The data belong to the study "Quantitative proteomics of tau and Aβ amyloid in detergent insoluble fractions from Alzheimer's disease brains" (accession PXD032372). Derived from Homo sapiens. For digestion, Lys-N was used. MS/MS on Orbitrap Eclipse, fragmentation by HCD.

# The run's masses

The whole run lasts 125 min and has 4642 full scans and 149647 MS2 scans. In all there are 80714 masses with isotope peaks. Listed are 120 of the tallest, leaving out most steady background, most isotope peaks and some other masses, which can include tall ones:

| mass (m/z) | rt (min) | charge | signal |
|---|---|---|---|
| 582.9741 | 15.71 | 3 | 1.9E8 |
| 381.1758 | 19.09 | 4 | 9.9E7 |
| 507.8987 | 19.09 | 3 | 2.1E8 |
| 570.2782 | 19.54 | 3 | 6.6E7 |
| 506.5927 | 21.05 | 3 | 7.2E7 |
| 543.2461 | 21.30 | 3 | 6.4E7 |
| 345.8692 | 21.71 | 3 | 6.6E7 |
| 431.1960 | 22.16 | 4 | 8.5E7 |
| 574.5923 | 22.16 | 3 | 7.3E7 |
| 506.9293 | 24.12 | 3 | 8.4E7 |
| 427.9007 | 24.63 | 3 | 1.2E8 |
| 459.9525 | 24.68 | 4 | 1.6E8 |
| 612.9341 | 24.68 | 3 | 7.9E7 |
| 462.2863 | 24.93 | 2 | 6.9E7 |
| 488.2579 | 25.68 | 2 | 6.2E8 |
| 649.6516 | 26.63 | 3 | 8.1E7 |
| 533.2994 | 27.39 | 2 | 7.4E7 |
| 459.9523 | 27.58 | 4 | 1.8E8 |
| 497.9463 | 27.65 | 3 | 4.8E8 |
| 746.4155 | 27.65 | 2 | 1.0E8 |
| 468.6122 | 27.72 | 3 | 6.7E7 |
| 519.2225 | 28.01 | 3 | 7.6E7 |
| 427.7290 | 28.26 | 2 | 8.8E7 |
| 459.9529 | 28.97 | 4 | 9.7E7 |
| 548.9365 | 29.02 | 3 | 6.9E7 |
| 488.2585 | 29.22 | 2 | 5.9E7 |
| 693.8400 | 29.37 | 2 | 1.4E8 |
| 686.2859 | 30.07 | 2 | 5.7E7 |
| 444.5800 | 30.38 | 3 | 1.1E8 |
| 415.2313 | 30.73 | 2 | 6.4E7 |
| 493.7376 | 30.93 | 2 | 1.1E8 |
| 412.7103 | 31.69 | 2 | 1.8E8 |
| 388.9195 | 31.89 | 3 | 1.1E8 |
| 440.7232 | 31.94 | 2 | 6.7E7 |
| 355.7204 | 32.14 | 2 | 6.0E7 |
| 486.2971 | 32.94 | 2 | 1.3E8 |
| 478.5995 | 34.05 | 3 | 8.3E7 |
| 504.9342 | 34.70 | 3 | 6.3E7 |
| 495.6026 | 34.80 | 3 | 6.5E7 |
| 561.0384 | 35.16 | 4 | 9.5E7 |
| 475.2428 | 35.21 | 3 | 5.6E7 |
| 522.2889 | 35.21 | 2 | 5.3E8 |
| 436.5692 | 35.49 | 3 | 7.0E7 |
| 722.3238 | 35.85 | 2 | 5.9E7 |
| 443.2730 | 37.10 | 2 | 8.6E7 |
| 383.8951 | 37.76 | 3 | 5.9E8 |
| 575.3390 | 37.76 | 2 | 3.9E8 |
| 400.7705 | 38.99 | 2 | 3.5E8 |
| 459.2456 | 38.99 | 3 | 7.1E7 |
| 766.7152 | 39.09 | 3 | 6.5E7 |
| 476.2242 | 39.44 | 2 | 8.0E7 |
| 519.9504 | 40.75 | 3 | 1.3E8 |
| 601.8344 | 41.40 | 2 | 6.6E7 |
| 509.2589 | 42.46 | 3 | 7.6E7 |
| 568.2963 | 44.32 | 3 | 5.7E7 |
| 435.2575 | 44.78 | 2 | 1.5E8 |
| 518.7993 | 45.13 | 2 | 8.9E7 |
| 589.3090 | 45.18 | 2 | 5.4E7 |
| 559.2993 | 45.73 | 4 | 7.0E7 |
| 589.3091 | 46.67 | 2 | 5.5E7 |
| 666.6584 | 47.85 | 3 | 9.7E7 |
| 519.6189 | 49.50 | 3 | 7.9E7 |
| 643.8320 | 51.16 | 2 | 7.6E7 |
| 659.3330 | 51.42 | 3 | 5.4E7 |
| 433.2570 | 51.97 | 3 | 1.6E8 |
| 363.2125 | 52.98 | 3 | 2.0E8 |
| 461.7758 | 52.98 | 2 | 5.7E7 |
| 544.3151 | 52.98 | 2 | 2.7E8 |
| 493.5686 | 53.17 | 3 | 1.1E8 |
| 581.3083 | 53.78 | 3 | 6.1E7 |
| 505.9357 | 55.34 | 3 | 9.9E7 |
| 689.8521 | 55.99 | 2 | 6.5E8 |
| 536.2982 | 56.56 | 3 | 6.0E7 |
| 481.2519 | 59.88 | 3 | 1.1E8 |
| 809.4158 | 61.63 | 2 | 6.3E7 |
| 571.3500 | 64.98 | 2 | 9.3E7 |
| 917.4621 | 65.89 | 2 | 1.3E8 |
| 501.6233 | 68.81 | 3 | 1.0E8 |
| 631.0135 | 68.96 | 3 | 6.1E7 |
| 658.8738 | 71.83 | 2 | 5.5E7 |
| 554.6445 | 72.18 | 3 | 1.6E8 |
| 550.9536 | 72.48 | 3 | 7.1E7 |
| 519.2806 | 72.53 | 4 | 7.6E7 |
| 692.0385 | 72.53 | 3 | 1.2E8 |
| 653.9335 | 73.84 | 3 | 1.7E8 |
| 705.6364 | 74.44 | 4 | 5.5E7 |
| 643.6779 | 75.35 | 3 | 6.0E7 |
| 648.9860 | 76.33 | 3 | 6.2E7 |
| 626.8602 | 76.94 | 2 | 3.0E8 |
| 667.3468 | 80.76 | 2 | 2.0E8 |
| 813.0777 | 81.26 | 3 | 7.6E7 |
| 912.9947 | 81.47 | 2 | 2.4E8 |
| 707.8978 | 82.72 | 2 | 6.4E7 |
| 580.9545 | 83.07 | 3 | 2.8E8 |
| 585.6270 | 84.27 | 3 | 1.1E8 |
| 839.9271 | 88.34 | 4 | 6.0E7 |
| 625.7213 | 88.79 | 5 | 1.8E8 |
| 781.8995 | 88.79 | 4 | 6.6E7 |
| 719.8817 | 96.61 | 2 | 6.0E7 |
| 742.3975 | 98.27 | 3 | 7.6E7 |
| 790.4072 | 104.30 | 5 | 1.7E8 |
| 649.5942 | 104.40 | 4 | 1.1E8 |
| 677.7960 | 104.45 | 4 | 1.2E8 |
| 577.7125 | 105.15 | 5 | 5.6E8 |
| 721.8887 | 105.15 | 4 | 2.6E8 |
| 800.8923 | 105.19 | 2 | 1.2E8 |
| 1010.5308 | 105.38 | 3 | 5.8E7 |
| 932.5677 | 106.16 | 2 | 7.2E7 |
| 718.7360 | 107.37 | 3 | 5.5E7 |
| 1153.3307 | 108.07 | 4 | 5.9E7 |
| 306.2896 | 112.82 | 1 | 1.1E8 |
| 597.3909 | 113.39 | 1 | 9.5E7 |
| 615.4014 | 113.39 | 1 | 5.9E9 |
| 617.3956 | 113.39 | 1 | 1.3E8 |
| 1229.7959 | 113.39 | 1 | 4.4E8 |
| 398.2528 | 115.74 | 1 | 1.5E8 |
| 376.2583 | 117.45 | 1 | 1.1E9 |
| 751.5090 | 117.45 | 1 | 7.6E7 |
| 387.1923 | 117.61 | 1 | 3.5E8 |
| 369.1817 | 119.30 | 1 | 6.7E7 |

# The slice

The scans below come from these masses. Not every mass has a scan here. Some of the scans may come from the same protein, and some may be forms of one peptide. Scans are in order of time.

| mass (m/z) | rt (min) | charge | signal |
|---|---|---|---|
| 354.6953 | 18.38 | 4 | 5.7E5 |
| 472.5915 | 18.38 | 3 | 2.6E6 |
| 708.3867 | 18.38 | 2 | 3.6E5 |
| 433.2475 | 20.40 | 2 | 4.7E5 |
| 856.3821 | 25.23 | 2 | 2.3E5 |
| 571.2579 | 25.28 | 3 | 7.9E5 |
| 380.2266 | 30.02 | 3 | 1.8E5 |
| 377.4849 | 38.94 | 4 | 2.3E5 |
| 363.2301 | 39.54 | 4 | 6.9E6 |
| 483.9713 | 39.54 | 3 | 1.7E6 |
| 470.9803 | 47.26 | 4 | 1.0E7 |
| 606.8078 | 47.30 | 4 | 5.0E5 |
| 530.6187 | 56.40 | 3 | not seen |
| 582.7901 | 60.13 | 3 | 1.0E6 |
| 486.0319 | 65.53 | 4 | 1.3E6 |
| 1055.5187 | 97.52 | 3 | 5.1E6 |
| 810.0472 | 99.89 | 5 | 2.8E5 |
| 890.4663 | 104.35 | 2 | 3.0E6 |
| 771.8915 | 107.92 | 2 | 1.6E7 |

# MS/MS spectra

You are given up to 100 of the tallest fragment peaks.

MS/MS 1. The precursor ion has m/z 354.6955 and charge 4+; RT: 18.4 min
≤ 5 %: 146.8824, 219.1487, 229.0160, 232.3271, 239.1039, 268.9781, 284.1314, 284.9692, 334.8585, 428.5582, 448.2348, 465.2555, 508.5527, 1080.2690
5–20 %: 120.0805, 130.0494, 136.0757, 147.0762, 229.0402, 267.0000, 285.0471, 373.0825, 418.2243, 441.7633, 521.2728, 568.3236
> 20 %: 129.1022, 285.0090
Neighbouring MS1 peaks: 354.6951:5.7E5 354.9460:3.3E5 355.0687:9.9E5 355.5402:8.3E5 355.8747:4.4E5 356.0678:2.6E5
Hits:
1. KFVEDTKKGVHQ - strong, 90%
Annotated peaks: y1 = 147.0762, y2 = 284.1314, y5 = 568.3236, y9^2+ = 521.2728, y1-17 = 130.0494, y8-17^2+ = 448.2348, Imm-F = 120.0805

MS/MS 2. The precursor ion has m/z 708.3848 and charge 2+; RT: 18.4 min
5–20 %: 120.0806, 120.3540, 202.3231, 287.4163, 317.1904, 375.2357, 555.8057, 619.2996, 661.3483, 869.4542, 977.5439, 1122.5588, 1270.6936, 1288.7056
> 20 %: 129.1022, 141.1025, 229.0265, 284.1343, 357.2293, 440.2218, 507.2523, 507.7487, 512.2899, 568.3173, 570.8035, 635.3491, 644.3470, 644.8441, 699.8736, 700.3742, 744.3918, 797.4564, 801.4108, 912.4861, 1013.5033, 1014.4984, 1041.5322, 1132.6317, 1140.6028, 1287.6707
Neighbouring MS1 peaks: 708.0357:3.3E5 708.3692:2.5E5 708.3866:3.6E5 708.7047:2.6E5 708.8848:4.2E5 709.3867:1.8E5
Hits:
1. KFVEDTKKGVHQ - very strong, 99%
Annotated peaks: y2 = 284.1343, y4 = 440.2218, y5 = 568.3173, y7 = 797.4564, y8 = 912.4861, y9 = 1041.5322, y10 = 1140.6028, y10^2+ = 570.8035, y11 = 1287.6707, y11^2+ = 644.3470, b3 = 375.2357, b5 = 619.2996, b10 = 1132.6317, b11^2+ = 635.3491, b3-18 = 357.2293, precursor-17^2+ = 699.8736, Imm-F = 120.0806, y11^2+ 13C = 644.8441, precursor-17^2+ 13C = 700.3742

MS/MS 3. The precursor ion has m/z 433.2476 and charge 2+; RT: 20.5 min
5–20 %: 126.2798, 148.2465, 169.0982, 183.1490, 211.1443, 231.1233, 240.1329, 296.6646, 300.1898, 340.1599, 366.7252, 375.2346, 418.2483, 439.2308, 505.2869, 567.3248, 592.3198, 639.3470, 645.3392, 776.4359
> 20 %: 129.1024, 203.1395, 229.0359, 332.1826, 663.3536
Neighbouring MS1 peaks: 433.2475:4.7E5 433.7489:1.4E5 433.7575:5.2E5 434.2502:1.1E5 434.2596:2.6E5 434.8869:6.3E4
Hits:
1. KHASPAALA - strong, 90%
Annotated peaks: y2 = 203.1395, b6 = 592.3198, b6^2+ = 296.6646, b7 = 663.3536, b7^2+ = 332.1826, b8 = 776.4359, b7-18 = 645.3392, internal PAA = 240.1329

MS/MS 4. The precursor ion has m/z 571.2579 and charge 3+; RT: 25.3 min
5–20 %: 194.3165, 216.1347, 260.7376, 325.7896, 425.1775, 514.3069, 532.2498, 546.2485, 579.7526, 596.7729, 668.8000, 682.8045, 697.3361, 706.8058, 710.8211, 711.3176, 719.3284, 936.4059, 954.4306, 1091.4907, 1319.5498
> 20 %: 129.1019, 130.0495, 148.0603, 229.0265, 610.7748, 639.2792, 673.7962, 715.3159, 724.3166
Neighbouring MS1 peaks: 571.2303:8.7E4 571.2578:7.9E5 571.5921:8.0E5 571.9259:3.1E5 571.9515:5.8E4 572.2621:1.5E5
Hits:
1. KSYSC[+57.0215]QVTHEGSTVE - very strong, 99%
Annotated peaks: y1 = 148.0603, b2 = 216.1347, b8 = 954.4306, b9 = 1091.4907, b9^2+ = 546.2485, b10^2+ = 610.7748, b11^2+ = 639.2792, b12^2+ = 682.8045, y1-18 = 130.0495, b8-18 = 936.4059, b12-18^2+ = 673.7962, b13-18^2+ = 724.3166, internal THEG = 425.1775

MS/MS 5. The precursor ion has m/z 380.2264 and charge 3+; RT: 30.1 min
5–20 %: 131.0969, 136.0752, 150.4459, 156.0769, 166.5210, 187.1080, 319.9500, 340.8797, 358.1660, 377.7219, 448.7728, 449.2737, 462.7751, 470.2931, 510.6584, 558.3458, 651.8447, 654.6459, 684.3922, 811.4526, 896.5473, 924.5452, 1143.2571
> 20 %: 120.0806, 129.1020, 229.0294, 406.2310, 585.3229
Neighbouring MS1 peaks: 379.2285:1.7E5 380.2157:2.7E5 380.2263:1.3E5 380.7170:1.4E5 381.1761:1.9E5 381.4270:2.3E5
Hits:
1. KNARGQVGLVP - strong, 90%
Annotated peaks: y9 = 896.5473, y9^2+ = 448.7728, b4 = 470.2931, b7^2+ = 377.7219, b8 = 811.4526, b8^2+ = 406.2310, b9 = 924.5452, b9^2+ = 462.7751

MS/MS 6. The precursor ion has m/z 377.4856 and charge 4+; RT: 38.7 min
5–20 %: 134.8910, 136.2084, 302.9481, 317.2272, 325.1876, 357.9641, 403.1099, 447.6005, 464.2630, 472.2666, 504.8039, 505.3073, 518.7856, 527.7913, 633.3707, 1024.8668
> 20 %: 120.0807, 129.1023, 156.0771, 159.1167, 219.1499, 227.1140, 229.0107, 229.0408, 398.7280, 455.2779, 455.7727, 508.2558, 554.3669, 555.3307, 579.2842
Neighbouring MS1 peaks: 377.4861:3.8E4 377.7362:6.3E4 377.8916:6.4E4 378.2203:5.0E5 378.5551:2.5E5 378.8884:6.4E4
Hits:
1. KIGVTVLSRIH[+57.0215]AR - very weak, 35%
2. another sequence or form - moderate, 65%
Annotated peaks: y6^2+ = 398.7280, y8^2+ = 504.8039, y9^2+ = 555.3307, y11^2+ = 633.3707, y8^2+ 13C = 505.3073

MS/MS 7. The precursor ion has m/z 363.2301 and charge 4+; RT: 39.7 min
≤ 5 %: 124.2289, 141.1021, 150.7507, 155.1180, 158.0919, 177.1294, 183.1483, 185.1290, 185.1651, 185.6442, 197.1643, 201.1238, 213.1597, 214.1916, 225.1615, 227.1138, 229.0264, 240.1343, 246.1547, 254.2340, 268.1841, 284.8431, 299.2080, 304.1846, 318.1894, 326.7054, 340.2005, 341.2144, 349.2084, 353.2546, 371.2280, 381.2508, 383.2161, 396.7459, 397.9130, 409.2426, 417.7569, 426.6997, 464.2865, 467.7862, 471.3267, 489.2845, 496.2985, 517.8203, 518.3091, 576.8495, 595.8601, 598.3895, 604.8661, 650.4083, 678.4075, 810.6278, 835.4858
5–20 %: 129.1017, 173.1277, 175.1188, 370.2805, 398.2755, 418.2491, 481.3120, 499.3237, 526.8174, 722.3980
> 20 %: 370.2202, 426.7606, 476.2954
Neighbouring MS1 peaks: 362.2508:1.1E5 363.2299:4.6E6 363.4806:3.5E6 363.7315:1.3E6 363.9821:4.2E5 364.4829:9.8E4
Hits:
1. KIGVTVLSRIHAR - very strong, 99%
Annotated peaks: y1 = 175.1188, y2 = 246.1547, y3 = 383.2161, y4 = 496.2985, y5^2+ = 326.7054, y6^2+ = 370.2202, y7^2+ = 426.7606, y7^3+ = 284.8431, y8^2+ = 476.2954, y9^2+ = 526.8174, y11^2+ = 604.8661, b3 = 299.2080, b4 = 398.2755, b5 = 499.3237, b6 = 598.3895, y1-17 = 158.0919, y5-17^2+ = 318.1894, y6-17 = 722.3980, y7-17 = 835.4858, y7-18^2+ = 417.7569, y7-17^2+ = 418.2491, y8-17^2+ = 467.7862, y9-18^2+ = 517.8203, y9-17^2+ = 518.3091, y11-18^2+ = 595.8601, b2-17 = 225.1615, b3-18^2+ = 141.1021, b4-17 = 381.2508, b5-18 = 481.3120, a2 = 214.1916, a4 = 370.2805, a5 = 471.3267, internal VT-28 = 173.1277, internal VL-28 = 185.1651, internal VT = 201.1238, internal VL = 213.1597, internal IGVT = 371.2280

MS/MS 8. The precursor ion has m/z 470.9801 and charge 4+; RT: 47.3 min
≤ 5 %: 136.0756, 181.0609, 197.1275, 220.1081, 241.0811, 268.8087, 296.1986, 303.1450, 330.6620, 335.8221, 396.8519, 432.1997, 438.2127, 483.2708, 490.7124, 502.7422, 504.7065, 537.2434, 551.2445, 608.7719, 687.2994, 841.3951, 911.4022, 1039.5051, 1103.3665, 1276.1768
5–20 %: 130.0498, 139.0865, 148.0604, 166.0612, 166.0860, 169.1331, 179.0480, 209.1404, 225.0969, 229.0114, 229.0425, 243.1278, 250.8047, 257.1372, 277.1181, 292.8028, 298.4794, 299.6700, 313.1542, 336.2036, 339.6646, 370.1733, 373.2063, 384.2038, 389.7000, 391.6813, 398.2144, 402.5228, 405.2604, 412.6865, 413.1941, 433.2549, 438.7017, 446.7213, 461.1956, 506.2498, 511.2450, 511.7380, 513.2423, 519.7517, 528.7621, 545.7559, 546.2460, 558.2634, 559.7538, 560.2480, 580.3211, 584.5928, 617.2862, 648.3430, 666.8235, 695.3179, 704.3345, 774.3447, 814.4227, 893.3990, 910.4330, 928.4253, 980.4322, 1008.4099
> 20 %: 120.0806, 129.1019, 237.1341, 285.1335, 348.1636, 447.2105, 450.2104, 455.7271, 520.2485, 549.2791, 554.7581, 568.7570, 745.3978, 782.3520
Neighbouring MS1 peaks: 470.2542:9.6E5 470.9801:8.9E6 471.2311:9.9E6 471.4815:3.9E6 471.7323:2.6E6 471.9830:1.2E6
Hits: no confident match

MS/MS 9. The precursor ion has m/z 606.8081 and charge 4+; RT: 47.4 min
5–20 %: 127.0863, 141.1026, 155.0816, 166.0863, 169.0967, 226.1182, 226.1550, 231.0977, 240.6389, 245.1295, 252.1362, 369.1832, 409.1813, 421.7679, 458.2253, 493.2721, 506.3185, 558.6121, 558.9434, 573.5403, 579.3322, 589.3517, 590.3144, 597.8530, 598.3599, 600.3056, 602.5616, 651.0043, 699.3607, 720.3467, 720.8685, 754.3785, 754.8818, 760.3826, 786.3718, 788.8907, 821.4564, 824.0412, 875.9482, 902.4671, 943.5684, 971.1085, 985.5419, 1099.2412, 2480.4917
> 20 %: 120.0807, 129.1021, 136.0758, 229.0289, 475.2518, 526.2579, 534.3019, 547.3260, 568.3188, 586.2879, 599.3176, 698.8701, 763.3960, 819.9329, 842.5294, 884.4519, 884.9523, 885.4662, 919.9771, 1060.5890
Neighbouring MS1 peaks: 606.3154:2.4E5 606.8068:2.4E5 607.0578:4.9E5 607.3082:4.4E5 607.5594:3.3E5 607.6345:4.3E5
Hits:
1. KEEAQAEIEQYRLQREKEF - strong, 90%
Annotated peaks: y1 = 166.0863, y7^2+ = 475.2518, y10^2+ = 698.8701, y11^2+ = 763.3960, y12^2+ = 819.9329, y13^2+ = 884.4519, y14^2+ = 919.9771, b4 = 458.2253, b5 = 586.2879, b7 = 786.3718, y11-18^2+ = 754.3785, y11-17^2+ = 754.8818, y13-17^2+ = 875.9482, b3-18 = 369.1832, precursor-17^4+ = 602.5616, Imm-F = 120.0807, Imm-Y = 136.0758, y13^2+ 13C = 884.9523

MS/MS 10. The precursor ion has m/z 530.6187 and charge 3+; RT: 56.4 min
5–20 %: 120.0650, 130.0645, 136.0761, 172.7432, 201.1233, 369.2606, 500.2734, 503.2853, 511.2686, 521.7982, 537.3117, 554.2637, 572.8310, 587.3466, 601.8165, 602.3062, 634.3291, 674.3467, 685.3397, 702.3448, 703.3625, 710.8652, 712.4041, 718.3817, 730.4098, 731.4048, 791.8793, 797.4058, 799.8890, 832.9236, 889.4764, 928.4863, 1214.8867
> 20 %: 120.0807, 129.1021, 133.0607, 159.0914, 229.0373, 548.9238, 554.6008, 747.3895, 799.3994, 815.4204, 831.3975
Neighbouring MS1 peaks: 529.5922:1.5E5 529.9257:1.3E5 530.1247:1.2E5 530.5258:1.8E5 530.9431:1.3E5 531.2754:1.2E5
Hits: no confident match

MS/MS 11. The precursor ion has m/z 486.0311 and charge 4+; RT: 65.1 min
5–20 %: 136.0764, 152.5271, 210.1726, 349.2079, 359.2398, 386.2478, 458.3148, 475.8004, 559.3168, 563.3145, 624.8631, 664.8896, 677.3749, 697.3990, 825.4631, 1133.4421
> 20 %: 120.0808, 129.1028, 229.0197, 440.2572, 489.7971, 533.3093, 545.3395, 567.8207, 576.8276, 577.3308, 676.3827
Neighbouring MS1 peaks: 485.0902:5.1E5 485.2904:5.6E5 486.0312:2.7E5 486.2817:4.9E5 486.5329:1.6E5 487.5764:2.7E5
Hits:
1. KPQGRVVNVSSIMSVRAL - strong, 90%
Annotated peaks: y3 = 359.2398, y4 = 458.3148, y5 = 545.3395, y6 = 676.3827, b8^2+ = 440.2572, b9^2+ = 489.7971, b10^2+ = 533.3093, b11^2+ = 576.8276, b11-18^2+ = 567.8207, b12-17^2+ = 624.8631, b11^2+ 13C = 577.3308

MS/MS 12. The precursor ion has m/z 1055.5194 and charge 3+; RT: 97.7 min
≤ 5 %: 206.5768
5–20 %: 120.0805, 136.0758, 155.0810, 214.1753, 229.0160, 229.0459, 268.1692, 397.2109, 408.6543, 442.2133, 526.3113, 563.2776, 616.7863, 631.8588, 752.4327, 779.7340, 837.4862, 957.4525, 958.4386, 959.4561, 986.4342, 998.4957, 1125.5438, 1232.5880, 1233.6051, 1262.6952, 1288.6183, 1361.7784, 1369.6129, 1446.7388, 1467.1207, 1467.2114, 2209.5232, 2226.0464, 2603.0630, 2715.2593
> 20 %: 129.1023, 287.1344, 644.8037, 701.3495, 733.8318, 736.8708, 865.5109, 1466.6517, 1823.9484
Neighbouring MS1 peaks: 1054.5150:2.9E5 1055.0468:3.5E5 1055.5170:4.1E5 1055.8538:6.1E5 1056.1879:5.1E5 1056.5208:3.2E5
Hits:
1. KSPEEGAETPVYLALLPPDAEGPHGQFVSE - strong, 90%
Annotated peaks: y9 = 957.4525, y13 = 1369.6129, y14 = 1466.6517, y14^2+ = 733.8318, y23^2+ = 1233.6051, b11 = 1125.5438, b11^2+ = 563.2776, b12 = 1288.6183, b12^2+ = 644.8037, b13^2+ = 701.3495, b14^2+ = 736.8708, internal GP = 155.0810, Imm-F = 120.0805, Imm-Y = 136.0758

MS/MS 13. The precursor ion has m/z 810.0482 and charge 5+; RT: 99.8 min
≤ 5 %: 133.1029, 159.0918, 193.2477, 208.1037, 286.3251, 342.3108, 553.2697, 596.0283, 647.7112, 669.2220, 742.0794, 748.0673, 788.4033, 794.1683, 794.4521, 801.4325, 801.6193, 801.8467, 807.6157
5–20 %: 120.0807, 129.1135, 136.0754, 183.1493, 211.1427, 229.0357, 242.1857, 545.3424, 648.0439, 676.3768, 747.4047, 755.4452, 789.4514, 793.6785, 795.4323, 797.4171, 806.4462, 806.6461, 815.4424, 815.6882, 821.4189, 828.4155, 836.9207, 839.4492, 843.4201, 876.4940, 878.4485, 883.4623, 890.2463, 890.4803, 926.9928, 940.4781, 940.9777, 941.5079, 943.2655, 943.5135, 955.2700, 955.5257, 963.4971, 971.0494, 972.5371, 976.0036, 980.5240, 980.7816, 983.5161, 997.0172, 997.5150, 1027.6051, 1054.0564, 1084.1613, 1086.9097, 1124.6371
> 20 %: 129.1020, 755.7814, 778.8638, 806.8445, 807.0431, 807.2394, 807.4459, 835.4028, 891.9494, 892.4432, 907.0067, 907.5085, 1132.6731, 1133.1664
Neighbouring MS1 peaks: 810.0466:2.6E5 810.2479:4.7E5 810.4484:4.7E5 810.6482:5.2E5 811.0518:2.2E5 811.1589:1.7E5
Hits:
1. KTNFFGTRDVC[+57.0215]TELLPLIKPQGRVVNVSSIMSVRAL - strong, 90%
Annotated peaks: y5 = 545.3424, y6 = 676.3768, y7 = 789.4514, y8 = 876.4940, y15^2+ = 794.4521, y17^2+ = 907.0067, y18^2+ = 971.0494, y18^3+ = 647.7112, y19^2+ = 1027.6051, y20^2+ = 1084.1613, y21^2+ = 1132.6731, y21^3+ = 755.4452, b13^2+ = 778.8638, b14^2+ = 835.4028, b15^2+ = 891.9494, b16^2+ = 940.4781, b17^2+ = 997.0172, b22^3+ = 839.4492, precursor-18^5+ = 806.4462, precursor-17^5+ = 806.6461, Imm-F = 120.0807, Imm-R = 129.1135, y21^3+ 13C = 755.7814, precursor-17^5+ 13C = 806.8445, precursor-17^5+ 13C2 = 807.0431, precursor-17^5+ 13C3 = 807.2394, b15^2+ 13C = 892.4432, y17^2+ 13C = 907.5085, b16^2+ 13C = 940.9777, b17^2+ 13C = 997.5150, y21^2+ 13C = 1133.1664

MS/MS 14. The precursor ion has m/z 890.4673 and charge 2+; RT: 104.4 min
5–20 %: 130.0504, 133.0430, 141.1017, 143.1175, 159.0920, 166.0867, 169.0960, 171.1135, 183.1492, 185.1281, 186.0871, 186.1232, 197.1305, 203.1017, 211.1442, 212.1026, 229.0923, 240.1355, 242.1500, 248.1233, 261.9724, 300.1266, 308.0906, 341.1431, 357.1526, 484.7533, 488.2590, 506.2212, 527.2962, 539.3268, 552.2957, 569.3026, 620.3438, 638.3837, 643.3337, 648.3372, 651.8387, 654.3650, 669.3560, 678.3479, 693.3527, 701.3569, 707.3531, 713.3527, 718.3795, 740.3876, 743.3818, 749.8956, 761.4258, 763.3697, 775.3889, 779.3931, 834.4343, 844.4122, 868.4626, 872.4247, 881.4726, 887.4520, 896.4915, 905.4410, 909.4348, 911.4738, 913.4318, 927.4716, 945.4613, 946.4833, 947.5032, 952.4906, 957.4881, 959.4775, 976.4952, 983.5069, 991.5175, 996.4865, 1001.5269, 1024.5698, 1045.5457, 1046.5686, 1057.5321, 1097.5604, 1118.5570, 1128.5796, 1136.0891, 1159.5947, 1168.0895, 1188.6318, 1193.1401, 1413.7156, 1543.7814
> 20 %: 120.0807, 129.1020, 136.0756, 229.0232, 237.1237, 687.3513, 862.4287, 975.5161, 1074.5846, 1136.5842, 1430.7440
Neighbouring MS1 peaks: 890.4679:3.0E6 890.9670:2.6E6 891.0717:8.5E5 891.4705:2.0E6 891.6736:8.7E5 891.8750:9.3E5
Hits:
1. KEYGGLDVLVNNAGIAF - very strong, 99%
Annotated peaks: y1 = 166.0867, y2 = 237.1237, b6 = 648.3372, b7 = 763.3697, b8 = 862.4287, b9 = 975.5161, b9^2+ = 488.2590, b10 = 1074.5846, b11 = 1188.6318, b12^2+ = 651.8387, b13^2+ = 687.3513, b14 = 1430.7440, b15 = 1543.7814, b2-18 = 240.1355, b8-18 = 844.4122, b9-18 = 957.4881, b12-17^2+ = 643.3337, b13-18^2+ = 678.3479, b14-17 = 1413.7156, b14-17^2+ = 707.3531, a6 = 620.3438, a8 = 834.4343, precursor-18^2+ = 881.4726, internal AGI = 242.1500, internal NNAG = 357.1526, Imm-F = 120.0807, Imm-Y = 136.0756

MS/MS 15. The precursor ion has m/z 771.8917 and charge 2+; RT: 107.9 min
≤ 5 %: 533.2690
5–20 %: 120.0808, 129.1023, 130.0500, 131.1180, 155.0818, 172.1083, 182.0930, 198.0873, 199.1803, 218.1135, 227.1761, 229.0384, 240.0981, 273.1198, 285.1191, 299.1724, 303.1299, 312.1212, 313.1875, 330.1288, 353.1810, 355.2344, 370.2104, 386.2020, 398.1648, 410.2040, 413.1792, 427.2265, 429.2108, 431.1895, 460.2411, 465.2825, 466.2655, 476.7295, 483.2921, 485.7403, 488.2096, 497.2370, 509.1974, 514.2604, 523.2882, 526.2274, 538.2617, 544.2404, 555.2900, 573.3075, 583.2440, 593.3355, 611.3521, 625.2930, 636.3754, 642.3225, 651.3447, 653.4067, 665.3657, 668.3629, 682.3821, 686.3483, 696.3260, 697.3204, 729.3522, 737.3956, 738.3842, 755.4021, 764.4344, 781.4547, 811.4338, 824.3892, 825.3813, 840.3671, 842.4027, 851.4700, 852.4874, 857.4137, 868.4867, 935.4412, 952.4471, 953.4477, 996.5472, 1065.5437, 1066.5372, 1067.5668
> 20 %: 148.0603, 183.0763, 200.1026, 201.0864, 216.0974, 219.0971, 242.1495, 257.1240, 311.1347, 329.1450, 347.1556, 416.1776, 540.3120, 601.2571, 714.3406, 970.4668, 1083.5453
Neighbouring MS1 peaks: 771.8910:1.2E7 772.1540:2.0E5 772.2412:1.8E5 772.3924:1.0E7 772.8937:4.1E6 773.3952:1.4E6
Hits:
1. [+42.0106]-ASQSQGIQQLLQAE - very strong, 99%
Annotated peaks: y1 = 148.0603, y2 = 219.0971, y3 = 347.1556, y4 = 460.2411, b2 = 201.0864, b3 = 329.1450, b4 = 416.1776, b5 = 544.2404, b6 = 601.2571, b7 = 714.3406, b8 = 842.4027, b9 = 970.4668, b10 = 1083.5453, y1-18 = 130.0500, y3-17 = 330.1288, y7-18 = 811.4338, b2-18 = 183.0763, b3-18 = 311.1347, b3-17 = 312.1212, b4-18 = 398.1648, b5-18 = 526.2274, b6-18 = 583.2440, b7-18 = 696.3260, b7-17 = 697.3204, b8-18 = 824.3892, b9-18 = 952.4471, a7 = 686.3483, internal QA-28 = 172.1083, internal SQ-18 = 198.0873, internal LL-28 = 199.1803, internal QA = 200.1026, internal SQ = 216.0974, internal LL = 227.1761, internal IQ = 242.1495, internal QQ = 257.1240, internal SQG = 273.1198, internal SQS-18 = 285.1191, internal QGI = 299.1724, internal SQS = 303.1299, internal LQA = 313.1875, internal QLL = 355.2344, internal IQQ = 370.2104, internal SQGI = 386.2020, internal QGIQ = 427.2265, internal SQSQ = 431.1895, internal IQQL = 483.2921, b9-18 13C = 953.4477

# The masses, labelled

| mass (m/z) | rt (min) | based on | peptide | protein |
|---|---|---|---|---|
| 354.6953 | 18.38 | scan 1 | KFVEDTKKGVHQ | CBR1 |
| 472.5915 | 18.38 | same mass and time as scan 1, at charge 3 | KFVEDTKKGVHQ | CBR1 |
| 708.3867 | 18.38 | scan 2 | KFVEDTKKGVHQ | CBR1 |
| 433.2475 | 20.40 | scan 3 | KHASPAALA | CPNE4 |
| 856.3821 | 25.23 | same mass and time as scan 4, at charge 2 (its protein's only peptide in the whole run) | KSYSC[+57.0215]QVTHEGSTVE | IGLC3 (rests on one peptide) |
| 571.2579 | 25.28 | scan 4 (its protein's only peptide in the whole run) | KSYSC[+57.0215]QVTHEGSTVE | IGLC3 (rests on one peptide) |
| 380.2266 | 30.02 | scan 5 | KNARGQVGLVP | NCK2 |
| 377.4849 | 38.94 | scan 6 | KIGVTVLSRIH[+57.0215]AR (only a guess) | CBR1, if the peptide is right |
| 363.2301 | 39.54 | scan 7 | KIGVTVLSRIHAR | CBR1 |
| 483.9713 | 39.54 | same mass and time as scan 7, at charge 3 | KIGVTVLSRIHAR | CBR1 |
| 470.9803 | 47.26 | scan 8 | unknown | - |
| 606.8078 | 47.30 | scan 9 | KEEAQAEIEQYRLQREKEF | ATP6V1G1 |
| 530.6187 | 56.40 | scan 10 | unknown | - |
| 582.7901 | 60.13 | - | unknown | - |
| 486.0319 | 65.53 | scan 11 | KPQGRVVNVSSIMSVRAL | CBR1 |
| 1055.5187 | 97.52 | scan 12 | KSPEEGAETPVYLALLPPDAEGPHGQFVSE | CBR1 |
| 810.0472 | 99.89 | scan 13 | KTNFFGTRDVC[+57.0215]TELLPLIKPQGRVVNVSSIMSVRAL | CBR1 |
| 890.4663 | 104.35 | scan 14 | KEYGGLDVLVNNAGIAF | CBR1 |
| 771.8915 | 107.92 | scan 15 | [+42.0106]-ASQSQGIQQLLQAE | ATP6V1G1 (or a close relative) |

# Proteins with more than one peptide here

- Scans 1, 2, 7, 11, 12, 13 and 14: 6 peptides of Carbonyl reductase [NADPH] 1 (CBR1, P16152). These scans cover residues 79-95, 112-147, 174-185, 198-210 and 242-271 of its 277 residues. Scan 6 may belong here too.
- Scans 9 and 15: 2 peptides of V-type proton ATPase subunit G 1 (ATP6V1G1, O75348). These scans cover residues 2-15 and 37-55 of its 118 residues. 1 of the peptides could also come from a close relative.